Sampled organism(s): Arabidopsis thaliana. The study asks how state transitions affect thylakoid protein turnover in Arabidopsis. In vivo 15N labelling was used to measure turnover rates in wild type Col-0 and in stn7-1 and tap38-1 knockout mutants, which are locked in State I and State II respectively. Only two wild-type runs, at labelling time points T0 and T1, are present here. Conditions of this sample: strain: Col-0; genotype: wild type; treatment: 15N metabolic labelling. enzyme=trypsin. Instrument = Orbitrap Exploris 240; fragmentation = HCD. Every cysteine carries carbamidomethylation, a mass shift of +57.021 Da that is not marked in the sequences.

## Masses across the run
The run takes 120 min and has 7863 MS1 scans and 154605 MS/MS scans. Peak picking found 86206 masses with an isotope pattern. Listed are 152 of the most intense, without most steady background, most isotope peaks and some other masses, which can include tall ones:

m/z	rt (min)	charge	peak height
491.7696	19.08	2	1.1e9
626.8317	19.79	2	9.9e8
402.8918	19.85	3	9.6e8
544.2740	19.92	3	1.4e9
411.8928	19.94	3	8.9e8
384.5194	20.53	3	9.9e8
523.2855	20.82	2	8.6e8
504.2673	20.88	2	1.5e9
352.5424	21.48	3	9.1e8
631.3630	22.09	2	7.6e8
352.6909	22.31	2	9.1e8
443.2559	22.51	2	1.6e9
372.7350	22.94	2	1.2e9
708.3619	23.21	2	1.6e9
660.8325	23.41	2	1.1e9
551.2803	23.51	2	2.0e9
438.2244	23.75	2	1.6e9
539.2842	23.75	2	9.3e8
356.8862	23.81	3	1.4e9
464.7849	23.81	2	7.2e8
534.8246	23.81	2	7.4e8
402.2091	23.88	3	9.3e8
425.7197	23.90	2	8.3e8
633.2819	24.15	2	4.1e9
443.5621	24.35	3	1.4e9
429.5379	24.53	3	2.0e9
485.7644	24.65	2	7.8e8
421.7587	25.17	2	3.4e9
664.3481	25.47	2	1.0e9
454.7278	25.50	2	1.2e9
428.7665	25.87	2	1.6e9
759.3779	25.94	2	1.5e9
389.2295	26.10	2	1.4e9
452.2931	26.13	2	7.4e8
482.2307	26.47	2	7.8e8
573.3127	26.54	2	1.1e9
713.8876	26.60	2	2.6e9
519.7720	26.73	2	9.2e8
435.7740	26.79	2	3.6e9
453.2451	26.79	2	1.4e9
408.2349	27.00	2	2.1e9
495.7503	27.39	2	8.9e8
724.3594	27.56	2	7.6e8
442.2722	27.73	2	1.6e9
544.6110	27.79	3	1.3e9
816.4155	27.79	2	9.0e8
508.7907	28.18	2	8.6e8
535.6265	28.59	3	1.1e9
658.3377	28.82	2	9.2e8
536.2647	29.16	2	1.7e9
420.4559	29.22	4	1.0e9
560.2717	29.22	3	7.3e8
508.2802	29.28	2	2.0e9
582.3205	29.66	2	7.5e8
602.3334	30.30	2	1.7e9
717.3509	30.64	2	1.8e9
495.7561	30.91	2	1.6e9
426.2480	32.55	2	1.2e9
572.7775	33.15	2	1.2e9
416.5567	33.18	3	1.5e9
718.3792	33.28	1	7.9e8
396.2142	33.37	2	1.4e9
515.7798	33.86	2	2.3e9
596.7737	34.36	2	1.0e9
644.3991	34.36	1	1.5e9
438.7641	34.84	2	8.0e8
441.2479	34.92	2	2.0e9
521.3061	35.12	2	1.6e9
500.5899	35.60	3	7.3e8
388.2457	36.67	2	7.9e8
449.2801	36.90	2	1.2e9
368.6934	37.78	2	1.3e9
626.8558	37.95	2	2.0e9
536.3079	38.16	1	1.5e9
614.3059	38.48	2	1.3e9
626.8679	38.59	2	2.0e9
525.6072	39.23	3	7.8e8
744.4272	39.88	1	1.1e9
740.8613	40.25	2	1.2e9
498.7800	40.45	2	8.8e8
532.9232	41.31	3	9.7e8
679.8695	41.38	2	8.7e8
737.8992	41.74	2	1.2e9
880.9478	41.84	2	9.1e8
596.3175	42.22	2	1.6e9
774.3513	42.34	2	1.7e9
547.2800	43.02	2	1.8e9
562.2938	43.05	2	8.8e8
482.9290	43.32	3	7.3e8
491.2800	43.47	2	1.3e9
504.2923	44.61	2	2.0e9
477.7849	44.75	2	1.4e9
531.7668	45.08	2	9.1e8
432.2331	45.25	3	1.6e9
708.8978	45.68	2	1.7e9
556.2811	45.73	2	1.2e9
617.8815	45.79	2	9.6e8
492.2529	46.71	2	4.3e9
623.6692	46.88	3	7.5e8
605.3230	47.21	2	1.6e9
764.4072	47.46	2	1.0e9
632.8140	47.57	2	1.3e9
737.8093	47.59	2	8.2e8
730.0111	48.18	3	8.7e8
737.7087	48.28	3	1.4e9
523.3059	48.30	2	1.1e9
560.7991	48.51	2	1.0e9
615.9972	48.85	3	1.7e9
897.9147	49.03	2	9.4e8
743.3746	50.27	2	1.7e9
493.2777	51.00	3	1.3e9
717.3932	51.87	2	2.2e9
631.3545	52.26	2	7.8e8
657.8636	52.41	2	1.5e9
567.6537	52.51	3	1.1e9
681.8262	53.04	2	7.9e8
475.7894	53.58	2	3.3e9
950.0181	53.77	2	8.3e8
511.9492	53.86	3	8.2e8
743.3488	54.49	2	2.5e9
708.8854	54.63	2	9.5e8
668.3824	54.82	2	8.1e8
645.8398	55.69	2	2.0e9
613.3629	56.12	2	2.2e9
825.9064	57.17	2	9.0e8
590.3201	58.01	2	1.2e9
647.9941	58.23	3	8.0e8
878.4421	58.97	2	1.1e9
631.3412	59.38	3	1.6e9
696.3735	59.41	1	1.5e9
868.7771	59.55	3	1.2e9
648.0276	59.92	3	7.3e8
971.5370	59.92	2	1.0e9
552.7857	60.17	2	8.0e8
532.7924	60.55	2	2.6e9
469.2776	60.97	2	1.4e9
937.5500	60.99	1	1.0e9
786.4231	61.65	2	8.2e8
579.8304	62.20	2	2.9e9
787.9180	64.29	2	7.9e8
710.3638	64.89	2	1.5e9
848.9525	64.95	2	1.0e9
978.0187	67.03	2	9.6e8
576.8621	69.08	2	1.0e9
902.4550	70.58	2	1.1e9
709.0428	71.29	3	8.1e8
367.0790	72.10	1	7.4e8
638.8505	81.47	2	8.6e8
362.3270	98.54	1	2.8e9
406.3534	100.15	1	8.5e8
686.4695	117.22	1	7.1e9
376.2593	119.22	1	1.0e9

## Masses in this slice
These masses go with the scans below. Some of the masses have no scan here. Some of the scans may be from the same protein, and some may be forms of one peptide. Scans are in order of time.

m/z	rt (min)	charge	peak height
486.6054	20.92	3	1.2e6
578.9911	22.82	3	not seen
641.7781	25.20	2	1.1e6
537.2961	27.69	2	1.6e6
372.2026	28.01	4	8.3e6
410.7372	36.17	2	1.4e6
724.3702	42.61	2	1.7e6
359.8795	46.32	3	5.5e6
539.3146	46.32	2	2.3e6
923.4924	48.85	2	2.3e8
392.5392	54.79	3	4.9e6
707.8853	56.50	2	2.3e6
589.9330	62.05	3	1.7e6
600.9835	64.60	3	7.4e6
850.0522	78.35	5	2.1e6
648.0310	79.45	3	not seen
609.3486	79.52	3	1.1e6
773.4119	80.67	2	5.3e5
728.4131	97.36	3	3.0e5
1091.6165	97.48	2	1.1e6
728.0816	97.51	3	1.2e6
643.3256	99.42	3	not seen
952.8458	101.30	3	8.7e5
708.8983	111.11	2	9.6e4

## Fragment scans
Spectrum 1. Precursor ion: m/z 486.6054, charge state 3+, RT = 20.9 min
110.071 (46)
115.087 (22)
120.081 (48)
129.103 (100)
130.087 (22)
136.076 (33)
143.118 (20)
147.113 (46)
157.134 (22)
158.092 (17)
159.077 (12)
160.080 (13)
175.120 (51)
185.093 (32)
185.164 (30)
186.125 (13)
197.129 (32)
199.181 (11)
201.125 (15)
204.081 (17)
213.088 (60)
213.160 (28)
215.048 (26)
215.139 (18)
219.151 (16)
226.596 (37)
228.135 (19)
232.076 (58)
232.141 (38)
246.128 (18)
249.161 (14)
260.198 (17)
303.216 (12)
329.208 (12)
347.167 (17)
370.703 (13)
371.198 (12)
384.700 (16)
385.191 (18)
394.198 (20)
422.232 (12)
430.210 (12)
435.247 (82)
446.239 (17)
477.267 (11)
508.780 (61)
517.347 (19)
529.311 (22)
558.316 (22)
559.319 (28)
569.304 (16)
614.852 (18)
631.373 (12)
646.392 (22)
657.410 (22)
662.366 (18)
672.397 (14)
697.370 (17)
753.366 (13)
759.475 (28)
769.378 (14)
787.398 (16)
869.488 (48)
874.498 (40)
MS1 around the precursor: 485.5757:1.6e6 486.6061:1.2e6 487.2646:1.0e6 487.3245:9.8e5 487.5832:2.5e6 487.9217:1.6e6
Fragment annotation:
110.071: imm(H)
158.092: y1-NH3
175.120: y1
232.141: y2
347.167: y3
384.700: b7-H2O(2+)
385.191: b7-NH3(2+)
446.239: y4
559.319: y5
672.397: y6
769.378: b7-NH3
Matches:
#1 QLVNHGHILVN[Deamidated]GR	highly likely, 90%
#2 VNELQDELTRIK	less likely, 10%
More than one sequence is compatible with the scan.
Source protein: Small ribosomal subunit protein uS4c (rps4, P56799)

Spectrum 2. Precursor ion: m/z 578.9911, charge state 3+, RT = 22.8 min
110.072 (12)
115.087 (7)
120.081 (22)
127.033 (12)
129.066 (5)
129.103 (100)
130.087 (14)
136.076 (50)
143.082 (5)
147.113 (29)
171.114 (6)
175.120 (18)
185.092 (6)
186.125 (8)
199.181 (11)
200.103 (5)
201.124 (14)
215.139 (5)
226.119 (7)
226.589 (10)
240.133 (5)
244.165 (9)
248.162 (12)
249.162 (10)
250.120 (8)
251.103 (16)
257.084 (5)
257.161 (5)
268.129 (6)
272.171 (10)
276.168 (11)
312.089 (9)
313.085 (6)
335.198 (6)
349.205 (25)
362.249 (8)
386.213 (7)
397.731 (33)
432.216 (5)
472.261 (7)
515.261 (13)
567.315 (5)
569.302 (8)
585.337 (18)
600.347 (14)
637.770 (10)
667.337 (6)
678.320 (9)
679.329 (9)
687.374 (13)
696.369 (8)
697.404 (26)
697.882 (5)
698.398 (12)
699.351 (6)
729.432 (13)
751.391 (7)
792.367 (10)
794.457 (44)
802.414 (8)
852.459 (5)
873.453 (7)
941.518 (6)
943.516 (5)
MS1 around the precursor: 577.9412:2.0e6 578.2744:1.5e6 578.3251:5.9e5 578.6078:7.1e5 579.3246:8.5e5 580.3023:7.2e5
Fragment annotation:
120.081: b2-H2O(2+)
175.120: y1
240.133: b2-NH3
257.161: b2
349.205: y6(2+)
397.731: y7(2+)
585.337: b5
600.347: y5
697.404: y6
794.457: y7
852.459: b8-H2O
941.518: b9
Matches:
#1 KQQSLPSTAPPPQSLR	highly likely, 90%
Source protein: hypothetical protein (At1g22850, A0A178WN24)

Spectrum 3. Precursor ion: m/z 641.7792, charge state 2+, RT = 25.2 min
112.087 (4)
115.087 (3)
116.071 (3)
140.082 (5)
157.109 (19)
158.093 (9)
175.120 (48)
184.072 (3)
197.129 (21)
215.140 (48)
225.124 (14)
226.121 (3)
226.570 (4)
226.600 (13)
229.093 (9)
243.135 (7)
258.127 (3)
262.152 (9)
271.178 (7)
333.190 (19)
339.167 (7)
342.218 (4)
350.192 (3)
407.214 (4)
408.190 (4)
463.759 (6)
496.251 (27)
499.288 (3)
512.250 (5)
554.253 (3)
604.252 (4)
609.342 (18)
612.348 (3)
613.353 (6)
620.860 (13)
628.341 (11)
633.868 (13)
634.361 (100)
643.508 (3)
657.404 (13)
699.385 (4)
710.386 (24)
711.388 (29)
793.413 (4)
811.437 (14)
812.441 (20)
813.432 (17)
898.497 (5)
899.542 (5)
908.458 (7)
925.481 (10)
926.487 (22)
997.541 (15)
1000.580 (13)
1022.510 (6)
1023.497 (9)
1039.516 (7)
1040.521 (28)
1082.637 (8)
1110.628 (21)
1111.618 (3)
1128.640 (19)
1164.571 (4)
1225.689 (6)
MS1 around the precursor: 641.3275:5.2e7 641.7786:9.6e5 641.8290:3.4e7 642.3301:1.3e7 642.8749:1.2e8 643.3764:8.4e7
Fragment annotation: none made
Matches: unknown

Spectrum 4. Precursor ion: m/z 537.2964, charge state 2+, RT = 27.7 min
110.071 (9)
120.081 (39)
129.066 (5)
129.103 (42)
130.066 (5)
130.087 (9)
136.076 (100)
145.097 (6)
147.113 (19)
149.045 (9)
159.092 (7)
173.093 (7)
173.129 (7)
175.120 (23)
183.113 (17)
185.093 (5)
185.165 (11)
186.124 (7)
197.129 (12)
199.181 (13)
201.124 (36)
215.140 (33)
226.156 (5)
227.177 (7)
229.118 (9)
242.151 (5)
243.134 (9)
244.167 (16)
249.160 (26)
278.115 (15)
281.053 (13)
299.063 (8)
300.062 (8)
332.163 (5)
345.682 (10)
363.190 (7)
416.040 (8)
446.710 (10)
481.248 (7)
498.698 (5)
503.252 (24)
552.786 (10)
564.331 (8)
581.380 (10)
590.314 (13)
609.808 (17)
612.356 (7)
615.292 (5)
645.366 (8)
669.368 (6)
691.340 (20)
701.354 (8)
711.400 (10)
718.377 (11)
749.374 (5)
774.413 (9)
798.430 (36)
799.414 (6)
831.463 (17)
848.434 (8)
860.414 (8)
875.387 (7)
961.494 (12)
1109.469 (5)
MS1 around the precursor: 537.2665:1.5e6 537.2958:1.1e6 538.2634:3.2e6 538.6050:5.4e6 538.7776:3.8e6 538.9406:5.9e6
Fragment annotation:
129.103: y1-H2O
130.087: y1-NH3
147.113: y1
215.140: a2
243.134: b2
363.190: y3
590.314: y5
701.354: y6-NH3
711.400: b6
718.377: y6
798.430: b7
831.463: y7
Matches:
#1 EILQNLSEK	almost certain, 99%
Source protein: Phosphatidylserine decarboxylase proenzyme 3 (PSD3, A4GNA8)

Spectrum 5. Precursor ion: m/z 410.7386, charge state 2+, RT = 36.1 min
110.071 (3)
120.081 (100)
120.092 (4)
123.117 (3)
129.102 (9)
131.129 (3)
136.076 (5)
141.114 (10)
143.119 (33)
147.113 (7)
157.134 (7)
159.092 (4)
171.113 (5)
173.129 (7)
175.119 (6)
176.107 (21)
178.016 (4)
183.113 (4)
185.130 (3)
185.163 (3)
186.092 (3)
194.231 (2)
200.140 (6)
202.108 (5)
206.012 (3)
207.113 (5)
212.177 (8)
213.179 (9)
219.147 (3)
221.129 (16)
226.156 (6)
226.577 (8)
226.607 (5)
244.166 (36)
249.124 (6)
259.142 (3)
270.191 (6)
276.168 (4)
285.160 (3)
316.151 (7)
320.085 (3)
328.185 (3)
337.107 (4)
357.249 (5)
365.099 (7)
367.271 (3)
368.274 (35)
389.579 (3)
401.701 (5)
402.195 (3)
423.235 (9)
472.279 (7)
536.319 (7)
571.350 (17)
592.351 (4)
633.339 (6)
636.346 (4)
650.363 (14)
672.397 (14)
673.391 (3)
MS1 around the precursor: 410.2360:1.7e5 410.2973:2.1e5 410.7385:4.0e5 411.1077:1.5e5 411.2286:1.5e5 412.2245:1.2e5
Fragment annotation:
120.081: imm(F)
143.119: a2
171.113: b2
175.119: y1
259.142: y2-NH3
276.168: y2
285.160: b3
423.235: y3
536.319: y4
633.339: y5-NH3
650.363: y5
Matches:
#1 GLNLFTR	about even, 40%
#2 GINIFTR	about even, 40%
The I/L forms fit the peaks equally well.
Source protein: Alpha/beta-Hydrolases superfamily protein (MAGL1, O04083), if the peptide is right

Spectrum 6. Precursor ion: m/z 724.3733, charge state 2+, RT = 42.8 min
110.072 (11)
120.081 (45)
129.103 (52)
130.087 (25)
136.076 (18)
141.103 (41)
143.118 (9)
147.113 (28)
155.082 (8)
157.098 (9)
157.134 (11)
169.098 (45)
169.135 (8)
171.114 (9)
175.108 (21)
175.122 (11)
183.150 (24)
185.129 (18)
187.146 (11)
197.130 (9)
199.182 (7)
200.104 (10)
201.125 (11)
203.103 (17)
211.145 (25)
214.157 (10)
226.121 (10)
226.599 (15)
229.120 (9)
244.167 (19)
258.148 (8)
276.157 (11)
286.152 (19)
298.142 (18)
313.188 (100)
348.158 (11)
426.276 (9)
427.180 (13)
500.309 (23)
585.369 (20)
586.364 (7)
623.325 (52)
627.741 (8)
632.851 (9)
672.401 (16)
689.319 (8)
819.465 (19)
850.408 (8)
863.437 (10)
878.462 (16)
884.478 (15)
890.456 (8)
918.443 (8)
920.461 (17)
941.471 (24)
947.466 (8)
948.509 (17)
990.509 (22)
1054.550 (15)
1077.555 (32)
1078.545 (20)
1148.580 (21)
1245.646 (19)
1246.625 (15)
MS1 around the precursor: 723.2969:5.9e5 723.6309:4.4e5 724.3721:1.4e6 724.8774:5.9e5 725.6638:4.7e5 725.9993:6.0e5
Fragment annotation:
120.081: imm(F)
129.103: y1-H2O
130.087: y1-NH3
147.113: y1
175.108: a2
203.103: b2
258.148: y2-H2O
276.157: y2
298.142: int(PAE)
585.369: y5
623.325: y11(2+)
672.401: y6
819.465: y7
948.509: y8
1077.555: y9
1148.580: y10
1245.646: y11
Matches:
#1 TTPAEEFSPLVEK	almost certain, 99%
Source protein: PsbP domain-containing protein 7, chloroplastic (PPD7, F4J7A7)

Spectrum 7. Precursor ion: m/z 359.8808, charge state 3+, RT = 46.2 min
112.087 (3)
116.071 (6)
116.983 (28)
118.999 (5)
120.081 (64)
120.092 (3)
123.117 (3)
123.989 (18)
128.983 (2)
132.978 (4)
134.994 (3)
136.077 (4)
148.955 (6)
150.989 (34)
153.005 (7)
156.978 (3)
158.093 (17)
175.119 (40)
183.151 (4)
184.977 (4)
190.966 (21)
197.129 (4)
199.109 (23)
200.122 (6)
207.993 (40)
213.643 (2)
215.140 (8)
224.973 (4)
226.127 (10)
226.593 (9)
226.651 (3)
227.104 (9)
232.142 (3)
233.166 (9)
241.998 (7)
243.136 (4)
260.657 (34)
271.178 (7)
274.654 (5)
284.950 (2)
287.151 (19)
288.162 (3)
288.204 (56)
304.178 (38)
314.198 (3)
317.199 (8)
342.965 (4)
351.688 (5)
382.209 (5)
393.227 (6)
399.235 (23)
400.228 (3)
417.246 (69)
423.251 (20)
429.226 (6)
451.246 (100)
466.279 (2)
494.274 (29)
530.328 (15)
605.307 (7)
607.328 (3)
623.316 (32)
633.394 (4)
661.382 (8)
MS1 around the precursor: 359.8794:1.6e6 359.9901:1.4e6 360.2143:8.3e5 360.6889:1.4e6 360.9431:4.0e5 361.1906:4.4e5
Fragment annotation:
112.087: imm(R-NH3)
120.081: imm(F)
158.093: y1-NH3
175.119: y1
200.122: y3-H2O(2+)
215.140: int(LE-CO)
226.127: b3(2+)
243.136: int(LE)
271.178: y2-NH3
274.654: b4(2+)
287.151: b2-NH3
288.204: y2
304.178: b2
314.198: y5(2+)
399.235: y3-H2O
417.246: y3
423.251: a3
451.246: b3
530.328: y4
661.382: b5
Matches:
#1 FRFPLELR	almost certain, 99%
Source protein: Protein PLASTID TRANSCRIPTIONALLY ACTIVE 10 (PTAC10, F4JF21)

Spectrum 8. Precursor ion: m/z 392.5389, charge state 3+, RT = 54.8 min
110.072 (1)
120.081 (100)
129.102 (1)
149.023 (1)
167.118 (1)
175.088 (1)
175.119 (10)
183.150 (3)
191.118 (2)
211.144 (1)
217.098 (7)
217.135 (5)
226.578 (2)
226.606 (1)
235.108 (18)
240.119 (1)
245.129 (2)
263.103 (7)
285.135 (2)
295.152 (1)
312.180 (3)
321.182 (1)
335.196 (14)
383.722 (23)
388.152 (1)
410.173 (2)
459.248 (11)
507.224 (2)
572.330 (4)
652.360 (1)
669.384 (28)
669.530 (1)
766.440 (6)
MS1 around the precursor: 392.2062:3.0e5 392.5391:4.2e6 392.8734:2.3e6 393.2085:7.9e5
Fragment annotation:
110.072: imm(H)
120.081: imm(F)
175.119: y1
183.150: int(PI-CO)
211.144: int(PI)
217.135: int(FP-CO)
235.108: a2
245.129: int(FP)
263.103: b2
285.135: int(FH)
295.152: y2-NH3
312.180: y2
335.196: y5(2+)
383.722: y6(2+)
410.173: b3
459.248: y3
507.224: b4
572.330: y4
652.360: y5-NH3
669.384: y5
766.440: y6
Matches:
#1 FDFPPIFHR	almost certain, 99%
Source protein: Protein PLASTID TRANSCRIPTIONALLY ACTIVE 10 (PTAC10, F4JF21)

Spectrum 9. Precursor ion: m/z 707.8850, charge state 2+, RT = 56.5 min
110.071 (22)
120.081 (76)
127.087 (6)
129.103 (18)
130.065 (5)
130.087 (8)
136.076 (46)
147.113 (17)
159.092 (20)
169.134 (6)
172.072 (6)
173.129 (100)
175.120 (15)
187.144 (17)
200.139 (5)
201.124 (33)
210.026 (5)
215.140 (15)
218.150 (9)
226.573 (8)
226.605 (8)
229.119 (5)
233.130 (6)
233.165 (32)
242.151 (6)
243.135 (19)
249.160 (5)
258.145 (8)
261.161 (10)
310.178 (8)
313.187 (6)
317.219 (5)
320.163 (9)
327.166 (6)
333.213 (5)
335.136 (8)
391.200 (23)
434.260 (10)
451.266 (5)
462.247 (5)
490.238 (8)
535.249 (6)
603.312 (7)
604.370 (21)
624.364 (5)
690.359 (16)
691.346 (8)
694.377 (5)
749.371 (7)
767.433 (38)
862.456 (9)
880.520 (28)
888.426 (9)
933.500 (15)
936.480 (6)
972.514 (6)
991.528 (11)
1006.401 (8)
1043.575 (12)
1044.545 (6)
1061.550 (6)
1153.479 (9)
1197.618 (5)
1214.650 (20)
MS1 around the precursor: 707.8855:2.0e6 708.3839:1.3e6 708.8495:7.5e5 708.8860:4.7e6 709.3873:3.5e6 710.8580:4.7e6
Fragment annotation:
129.103: y1-H2O
130.087: y1-NH3
136.076: imm(Y)
147.113: y1
173.129: a2
201.124: b2
258.145: b3
333.213: y3
335.136: int(GNY)
391.200: int(NYL)
434.260: y4
535.249: b5
604.370: y6
767.433: y7
880.520: y8
1043.575: y9
1197.618: y11-NH3
1214.650: y11
Matches:
#1 SLGNYLYGLTSVK	almost certain, 99%
Source protein: hypothetical protein (At1g22850, A0A178WN24)

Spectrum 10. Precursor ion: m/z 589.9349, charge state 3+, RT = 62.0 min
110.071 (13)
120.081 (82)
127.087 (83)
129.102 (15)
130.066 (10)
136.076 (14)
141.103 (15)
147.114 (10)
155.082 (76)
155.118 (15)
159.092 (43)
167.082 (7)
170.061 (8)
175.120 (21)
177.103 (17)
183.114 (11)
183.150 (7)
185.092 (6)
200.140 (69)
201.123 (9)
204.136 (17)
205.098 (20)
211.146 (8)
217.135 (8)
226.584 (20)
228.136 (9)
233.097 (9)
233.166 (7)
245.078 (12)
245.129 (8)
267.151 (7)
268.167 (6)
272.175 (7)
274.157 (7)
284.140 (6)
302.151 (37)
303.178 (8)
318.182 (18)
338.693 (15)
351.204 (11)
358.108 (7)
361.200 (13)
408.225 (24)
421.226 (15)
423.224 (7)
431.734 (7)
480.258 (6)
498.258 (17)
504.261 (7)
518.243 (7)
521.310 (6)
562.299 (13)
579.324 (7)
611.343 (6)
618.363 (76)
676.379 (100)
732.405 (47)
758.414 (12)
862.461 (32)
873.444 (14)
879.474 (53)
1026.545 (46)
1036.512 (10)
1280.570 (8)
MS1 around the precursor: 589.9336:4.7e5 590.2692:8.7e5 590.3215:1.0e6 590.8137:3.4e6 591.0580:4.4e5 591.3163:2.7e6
Fragment annotation:
110.071: imm(H)
120.081: imm(F)
136.076: imm(Y)
159.092: imm(W)
175.120: y1
200.140: a2
228.136: b2
361.200: y2
498.258: y3
611.343: y4
758.414: y5
873.444: y6
1036.512: y7
1280.570: y9
Matches:
#1 NIEMDEYDFLHWR	almost certain, 99%
Source protein: Protein PLASTID TRANSCRIPTIONALLY ACTIVE 10 (PTAC10, F4JF21)
Probably co-isolated: GFIWPVAAYR [z=2] - b2 205.098, b3 318.182, y4 480.258, b4 504.261, y5 579.324, y6 676.379, y7 862.461

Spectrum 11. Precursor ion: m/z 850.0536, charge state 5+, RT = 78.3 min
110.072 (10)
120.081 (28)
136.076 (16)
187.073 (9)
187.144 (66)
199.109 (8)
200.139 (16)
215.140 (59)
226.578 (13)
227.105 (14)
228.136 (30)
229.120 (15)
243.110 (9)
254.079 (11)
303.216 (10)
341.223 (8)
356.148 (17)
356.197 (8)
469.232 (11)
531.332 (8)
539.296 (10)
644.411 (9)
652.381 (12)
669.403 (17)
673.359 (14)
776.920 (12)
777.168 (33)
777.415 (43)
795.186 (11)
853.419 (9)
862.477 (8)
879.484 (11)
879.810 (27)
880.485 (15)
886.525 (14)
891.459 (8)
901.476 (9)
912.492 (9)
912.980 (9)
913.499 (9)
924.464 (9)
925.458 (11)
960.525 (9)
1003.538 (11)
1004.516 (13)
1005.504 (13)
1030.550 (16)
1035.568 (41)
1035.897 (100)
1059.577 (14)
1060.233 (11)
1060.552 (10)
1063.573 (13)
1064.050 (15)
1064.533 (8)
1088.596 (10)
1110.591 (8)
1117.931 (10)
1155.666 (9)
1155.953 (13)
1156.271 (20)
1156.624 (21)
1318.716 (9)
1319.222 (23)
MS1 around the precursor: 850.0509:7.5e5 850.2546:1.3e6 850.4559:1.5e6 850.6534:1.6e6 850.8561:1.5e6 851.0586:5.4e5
Fragment annotation:
110.072: imm(H)
120.081: imm(F)
136.076: imm(Y)
187.144: a2
215.140: b2
303.216: y2
341.223: int(LVQ)
356.148: int(PEE)
356.197: int(QNL)
469.232: int(PEEL)
531.332: y4
539.296: b5-NH3
644.411: y5
652.381: b6-NH3
669.403: b6
879.484: y22(3+)
880.485: b8-NH3
886.525: y7
912.492: y15(2+)
1035.568: y26(3+)
1035.897: y26(3+) isotope
1155.666: y10
1318.716: y22(2+)
1319.222: y22(2+) isotope
Matches:
#1 TLVQNLLDSSAPEELPNHLTLHTFQYEGLVNQIIDRK	highly likely, 90%
Source protein: Small ribosomal subunit protein uS4c (rps4, P56799)

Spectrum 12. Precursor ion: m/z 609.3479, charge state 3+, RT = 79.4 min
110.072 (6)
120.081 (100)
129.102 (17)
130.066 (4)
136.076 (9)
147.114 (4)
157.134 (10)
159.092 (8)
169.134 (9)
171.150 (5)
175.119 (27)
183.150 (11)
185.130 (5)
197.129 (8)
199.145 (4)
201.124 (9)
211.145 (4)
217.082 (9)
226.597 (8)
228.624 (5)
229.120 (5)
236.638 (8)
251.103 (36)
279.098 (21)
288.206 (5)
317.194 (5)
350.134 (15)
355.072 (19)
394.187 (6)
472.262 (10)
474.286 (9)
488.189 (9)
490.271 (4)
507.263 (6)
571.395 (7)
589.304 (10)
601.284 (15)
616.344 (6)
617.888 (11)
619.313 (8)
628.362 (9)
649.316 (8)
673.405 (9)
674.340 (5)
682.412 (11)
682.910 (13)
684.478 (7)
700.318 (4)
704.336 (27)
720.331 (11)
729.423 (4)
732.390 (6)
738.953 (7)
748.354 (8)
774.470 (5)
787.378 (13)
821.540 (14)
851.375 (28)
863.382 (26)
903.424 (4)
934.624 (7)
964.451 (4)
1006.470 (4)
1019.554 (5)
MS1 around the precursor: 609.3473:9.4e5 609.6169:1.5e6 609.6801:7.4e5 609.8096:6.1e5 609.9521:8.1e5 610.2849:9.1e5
Fragment annotation:
110.072: imm(H)
136.076: imm(Y)
175.119: y1
251.103: a2
279.098: b2
288.206: y2
350.134: b3
571.395: y5
617.888: y12(2+)
619.313: b12-H2O(2+)
673.405: y13-H2O(2+)
682.412: y13(2+)
682.910: y13(2+) isotope
684.478: y6
738.953: y14(2+)
774.470: y15(2+)
821.540: y7
934.624: y8
Matches:
#1 DYAIEGGSVLHLVLALR	almost certain, 99%
Source protein: Ubiquitin-NEDD8-like protein RUB2 (RUB2, Q8RUC6)
Probably co-isolated: DEKDLFDIM[Oxidation]DDWLR [z=3] - y3 474.286, b5 601.284, y5 704.336, b6 748.354, y6 851.375, b7 863.382

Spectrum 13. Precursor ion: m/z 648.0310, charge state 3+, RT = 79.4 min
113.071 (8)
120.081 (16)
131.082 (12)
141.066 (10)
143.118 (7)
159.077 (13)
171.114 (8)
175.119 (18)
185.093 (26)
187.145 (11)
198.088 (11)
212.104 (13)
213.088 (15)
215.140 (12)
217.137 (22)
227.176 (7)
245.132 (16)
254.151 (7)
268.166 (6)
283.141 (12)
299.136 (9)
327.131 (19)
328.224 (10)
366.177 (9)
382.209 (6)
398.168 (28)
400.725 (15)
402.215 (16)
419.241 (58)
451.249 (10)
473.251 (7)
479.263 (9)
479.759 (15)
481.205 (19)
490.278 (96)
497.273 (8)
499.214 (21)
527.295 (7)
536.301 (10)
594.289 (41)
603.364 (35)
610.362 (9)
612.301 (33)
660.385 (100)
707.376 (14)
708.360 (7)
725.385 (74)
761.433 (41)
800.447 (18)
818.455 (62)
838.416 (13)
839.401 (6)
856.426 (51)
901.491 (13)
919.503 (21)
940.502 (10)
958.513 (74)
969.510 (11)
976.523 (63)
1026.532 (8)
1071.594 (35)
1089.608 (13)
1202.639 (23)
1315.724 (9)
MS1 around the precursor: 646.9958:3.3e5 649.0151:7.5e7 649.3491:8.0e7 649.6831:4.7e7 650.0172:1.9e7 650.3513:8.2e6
Fragment annotation: none made
Matches: no confident match
Some peaks fit a peptide that may have been co-isolated: DPNATIIMLGTGTGIAPFR [z=3] - y1 175.119, b2 213.088, b3 327.131, b4 398.168, y3 419.241, y4 490.278, b5 499.214, y5 603.364, b6 612.301, y6 660.385, b7 725.385, y7 761.433, y8 818.455, b8 856.426, y9 919.503, b9 969.510, y10 976.523, b10 1026.532, y11 1089.608

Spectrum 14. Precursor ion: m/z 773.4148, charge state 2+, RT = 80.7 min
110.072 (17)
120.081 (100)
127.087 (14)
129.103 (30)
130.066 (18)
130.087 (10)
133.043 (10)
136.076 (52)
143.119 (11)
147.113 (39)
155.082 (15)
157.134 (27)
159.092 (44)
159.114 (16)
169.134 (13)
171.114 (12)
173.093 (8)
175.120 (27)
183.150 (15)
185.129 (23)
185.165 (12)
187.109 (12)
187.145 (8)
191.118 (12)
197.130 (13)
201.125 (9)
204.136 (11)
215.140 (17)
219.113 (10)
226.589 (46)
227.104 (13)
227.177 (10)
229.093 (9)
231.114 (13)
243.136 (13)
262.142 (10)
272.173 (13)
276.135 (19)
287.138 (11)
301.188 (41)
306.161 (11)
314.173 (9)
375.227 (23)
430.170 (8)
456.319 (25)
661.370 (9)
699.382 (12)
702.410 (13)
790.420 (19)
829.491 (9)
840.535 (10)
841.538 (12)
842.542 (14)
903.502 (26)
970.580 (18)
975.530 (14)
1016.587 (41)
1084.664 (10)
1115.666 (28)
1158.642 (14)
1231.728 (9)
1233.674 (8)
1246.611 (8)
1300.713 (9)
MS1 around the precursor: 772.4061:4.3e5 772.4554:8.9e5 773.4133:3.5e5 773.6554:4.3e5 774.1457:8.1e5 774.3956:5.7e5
Fragment annotation:
175.120: y1
306.161: y2
661.370: y5
790.420: y6
903.502: y7
1016.587: y8
1115.666: y9
Matches:
#1 GSTGQVLLQ[Deamidated]LLEMR	highly likely, 90%
Source protein: Small ribosomal subunit protein uS4c (rps4, P56799)

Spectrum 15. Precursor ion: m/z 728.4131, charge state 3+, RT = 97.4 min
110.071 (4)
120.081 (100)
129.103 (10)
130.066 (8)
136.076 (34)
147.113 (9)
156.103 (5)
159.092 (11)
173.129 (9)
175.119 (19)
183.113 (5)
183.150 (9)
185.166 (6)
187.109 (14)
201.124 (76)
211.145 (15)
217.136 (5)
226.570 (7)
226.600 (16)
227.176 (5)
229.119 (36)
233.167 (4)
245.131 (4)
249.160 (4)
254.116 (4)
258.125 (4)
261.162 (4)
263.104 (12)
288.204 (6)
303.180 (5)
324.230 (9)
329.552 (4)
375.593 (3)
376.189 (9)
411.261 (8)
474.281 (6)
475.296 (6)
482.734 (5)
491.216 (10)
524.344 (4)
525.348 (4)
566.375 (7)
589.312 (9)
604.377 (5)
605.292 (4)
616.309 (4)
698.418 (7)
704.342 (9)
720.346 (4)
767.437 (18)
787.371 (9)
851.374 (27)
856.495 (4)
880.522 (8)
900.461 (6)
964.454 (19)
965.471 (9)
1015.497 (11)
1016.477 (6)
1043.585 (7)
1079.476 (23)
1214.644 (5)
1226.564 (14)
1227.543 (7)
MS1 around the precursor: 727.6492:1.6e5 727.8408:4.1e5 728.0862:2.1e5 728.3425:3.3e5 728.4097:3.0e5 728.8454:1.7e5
Fragment annotation:
120.081: imm(F)
129.103: y1-H2O
136.076: imm(Y)
147.113: y1
173.129: a2
183.113: b2-H2O
201.124: b2
324.230: int(PLL)
411.261: b4
524.344: b5
525.348: b5 isotope
604.377: y6
616.309: int(PFSLGN)
767.437: y7
880.522: y8
1043.585: y9
1214.644: y11
Matches:
#1 LSPLLPFSLGNYLYGLTSVK with an M+1 precursor	highly likely, 90%
Source protein: hypothetical protein (At1g22850, A0A178WN24)

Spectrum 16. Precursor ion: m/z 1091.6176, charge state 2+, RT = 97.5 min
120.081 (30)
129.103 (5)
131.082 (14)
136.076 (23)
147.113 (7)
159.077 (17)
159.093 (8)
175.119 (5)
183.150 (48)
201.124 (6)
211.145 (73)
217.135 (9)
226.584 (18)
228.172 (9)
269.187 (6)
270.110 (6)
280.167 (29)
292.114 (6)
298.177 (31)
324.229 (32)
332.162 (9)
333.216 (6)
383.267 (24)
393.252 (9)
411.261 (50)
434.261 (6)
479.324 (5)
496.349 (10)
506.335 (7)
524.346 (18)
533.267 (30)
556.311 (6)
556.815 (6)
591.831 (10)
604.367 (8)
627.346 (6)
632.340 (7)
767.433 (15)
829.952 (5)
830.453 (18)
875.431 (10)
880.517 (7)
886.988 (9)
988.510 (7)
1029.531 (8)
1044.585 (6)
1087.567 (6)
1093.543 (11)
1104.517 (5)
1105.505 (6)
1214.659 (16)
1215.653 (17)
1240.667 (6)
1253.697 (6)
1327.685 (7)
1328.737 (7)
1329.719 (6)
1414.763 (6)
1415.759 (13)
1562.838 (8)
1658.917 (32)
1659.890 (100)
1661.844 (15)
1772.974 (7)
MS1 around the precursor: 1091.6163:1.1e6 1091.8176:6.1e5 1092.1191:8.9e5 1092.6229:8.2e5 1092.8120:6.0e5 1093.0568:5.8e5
Compared with scan 9, the neutral mass is about 767.47 Da heavier. Shared peaks include that scan's y1, y3, y4, y6, y7 and y8.
Fragment annotation:
120.081: imm(F)
129.103: y1-H2O
136.076: imm(Y)
147.113: y1
201.124: b2
228.172: y2-H2O
280.167: b3-H2O
298.177: b3
324.229: int(PLL)
332.162: int(PFS)
333.216: y3
383.267: a4
393.252: b4-H2O
411.261: b4
434.261: y4
496.349: a5
506.335: b5-H2O
524.346: b5
604.367: y6
767.433: y7
829.952: y15(2+)
880.517: y8
1414.763: y13
Matches:
#1 LSPLLPFSLGNYLYGLTSVK	almost certain, 99%
Source protein: hypothetical protein (At1g22850, A0A178WN24)

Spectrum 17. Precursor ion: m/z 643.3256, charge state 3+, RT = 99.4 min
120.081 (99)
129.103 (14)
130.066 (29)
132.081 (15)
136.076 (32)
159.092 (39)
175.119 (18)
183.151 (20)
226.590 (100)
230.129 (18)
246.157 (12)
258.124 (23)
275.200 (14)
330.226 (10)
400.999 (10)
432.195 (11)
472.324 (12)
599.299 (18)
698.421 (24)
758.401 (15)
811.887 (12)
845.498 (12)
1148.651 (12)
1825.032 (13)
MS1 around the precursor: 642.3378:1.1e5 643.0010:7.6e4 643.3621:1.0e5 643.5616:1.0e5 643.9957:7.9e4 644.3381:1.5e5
Fragment annotation: none made
Matches: no peptide assigned

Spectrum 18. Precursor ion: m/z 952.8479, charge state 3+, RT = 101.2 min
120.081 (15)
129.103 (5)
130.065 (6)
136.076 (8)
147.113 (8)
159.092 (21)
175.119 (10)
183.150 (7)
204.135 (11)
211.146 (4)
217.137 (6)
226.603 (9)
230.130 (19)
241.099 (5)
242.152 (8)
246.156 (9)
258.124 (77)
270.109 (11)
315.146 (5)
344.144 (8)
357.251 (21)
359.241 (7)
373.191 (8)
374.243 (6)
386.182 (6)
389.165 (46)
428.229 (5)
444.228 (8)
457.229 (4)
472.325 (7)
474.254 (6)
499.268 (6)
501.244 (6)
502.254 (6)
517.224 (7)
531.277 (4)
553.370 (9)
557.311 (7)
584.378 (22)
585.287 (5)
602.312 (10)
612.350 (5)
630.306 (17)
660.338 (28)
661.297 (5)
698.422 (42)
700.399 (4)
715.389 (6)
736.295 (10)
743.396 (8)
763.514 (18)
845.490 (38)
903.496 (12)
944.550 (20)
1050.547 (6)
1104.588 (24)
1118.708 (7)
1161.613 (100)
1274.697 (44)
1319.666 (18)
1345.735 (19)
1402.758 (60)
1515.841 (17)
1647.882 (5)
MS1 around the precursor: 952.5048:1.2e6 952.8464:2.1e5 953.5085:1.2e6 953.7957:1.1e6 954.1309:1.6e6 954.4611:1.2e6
Fragment annotation:
120.081: imm(F)
129.103: y1-H2O
147.113: y1
159.092: imm(W)
357.251: y3
553.370: y5
763.514: y7
1118.708: y11
1319.666: b11-H2O
Matches:
#1 FETLLFQWANSLCQGANLPLPVPLK	about even, 60%
Source protein: Uncharacterized protein At2g36145 (At2g36145, Q67XT7), if the peptide is right

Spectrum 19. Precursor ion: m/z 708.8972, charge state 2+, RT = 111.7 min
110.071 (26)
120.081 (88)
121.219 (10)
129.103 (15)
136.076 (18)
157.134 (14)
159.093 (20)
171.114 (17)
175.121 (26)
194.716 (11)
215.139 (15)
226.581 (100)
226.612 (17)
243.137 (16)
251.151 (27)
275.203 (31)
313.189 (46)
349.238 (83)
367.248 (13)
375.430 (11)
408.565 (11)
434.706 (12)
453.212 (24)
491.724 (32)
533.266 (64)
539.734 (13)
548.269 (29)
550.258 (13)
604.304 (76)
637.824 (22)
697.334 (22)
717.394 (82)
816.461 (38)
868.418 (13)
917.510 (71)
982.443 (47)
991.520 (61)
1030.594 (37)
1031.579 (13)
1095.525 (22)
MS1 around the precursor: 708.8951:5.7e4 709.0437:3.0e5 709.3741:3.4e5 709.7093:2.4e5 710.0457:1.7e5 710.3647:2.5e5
Fragment annotation: none made
Matches: no confident match
Some peaks fit a peptide that may have been co-isolated: HLSDPFGNNLLTVIAGTAER [z=3] - y1 175.121, b2 251.151, b4 453.212, y5 533.266, b5 550.258, y6 604.304, b6 697.334, y7 717.394, y8 816.461, y9 917.510, b9 982.443, y10 1030.594, b10 1095.525

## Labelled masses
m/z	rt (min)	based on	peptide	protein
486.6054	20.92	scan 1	QLVNHGHILVN[Deamidated]GR	rps4
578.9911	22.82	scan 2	KQQSLPSTAPPPQSLR	hypothetical protein (A0A178WN24)
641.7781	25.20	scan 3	unknown	-
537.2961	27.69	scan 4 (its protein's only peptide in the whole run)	EILQNLSEK	PSD3 (rests on one peptide)
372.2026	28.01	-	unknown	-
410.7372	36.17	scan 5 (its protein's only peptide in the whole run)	GLNLFTR (only a guess)	MAGL1, if the peptide is right (rests on one peptide)
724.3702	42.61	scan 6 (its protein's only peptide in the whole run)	TTPAEEFSPLVEK	PPD7 (rests on one peptide)
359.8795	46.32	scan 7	FRFPLELR	PTAC10
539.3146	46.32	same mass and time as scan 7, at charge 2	FRFPLELR	PTAC10
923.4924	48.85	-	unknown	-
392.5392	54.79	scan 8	FDFPPIFHR	PTAC10
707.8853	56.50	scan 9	SLGNYLYGLTSVK	hypothetical protein (A0A178WN24)
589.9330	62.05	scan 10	NIEMDEYDFLHWR	PTAC10
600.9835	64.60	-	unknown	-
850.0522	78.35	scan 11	TLVQNLLDSSAPEELPNHLTLHTFQYEGLVNQIIDRK	rps4
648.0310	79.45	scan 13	unknown	-
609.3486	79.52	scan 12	DYAIEGGSVLHLVLALR	RUB2
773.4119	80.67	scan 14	GSTGQVLLQ[Deamidated]LLEMR	rps4
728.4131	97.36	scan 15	LSPLLPFSLGNYLYGLTSVK with an M+1 precursor	hypothetical protein (A0A178WN24)
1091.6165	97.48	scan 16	LSPLLPFSLGNYLYGLTSVK	hypothetical protein (A0A178WN24)
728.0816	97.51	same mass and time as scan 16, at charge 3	LSPLLPFSLGNYLYGLTSVK	hypothetical protein (A0A178WN24)
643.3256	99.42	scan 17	unknown	-
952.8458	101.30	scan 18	FETLLFQWANSLCQGANLPLPVPLK (uncertain)	Uncharacterized protein At2g36145 (Q67XT7), if the peptide is right
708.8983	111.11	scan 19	unknown	-

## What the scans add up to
- Scans 1, 11 and 14: 3 peptides of Small ribosomal subunit protein uS4c (rps4, P56799). These scans cover residues 77-90, 109-121 and 146-182 of its 201 residues.
- Scans 2, 9, 15 and 16: 3 peptides of hypothetical protein (At1g22850, A0A178WN24). These scans cover residues 58-73 and 243-262 of its 344 residues.
- Scans 7, 8 and 10: 3 peptides of Protein PLASTID TRANSCRIPTIONALLY ACTIVE 10 (PTAC10, F4JF21). These scans cover residues 333-340, 354-362 and 503-515 of its 668 residues.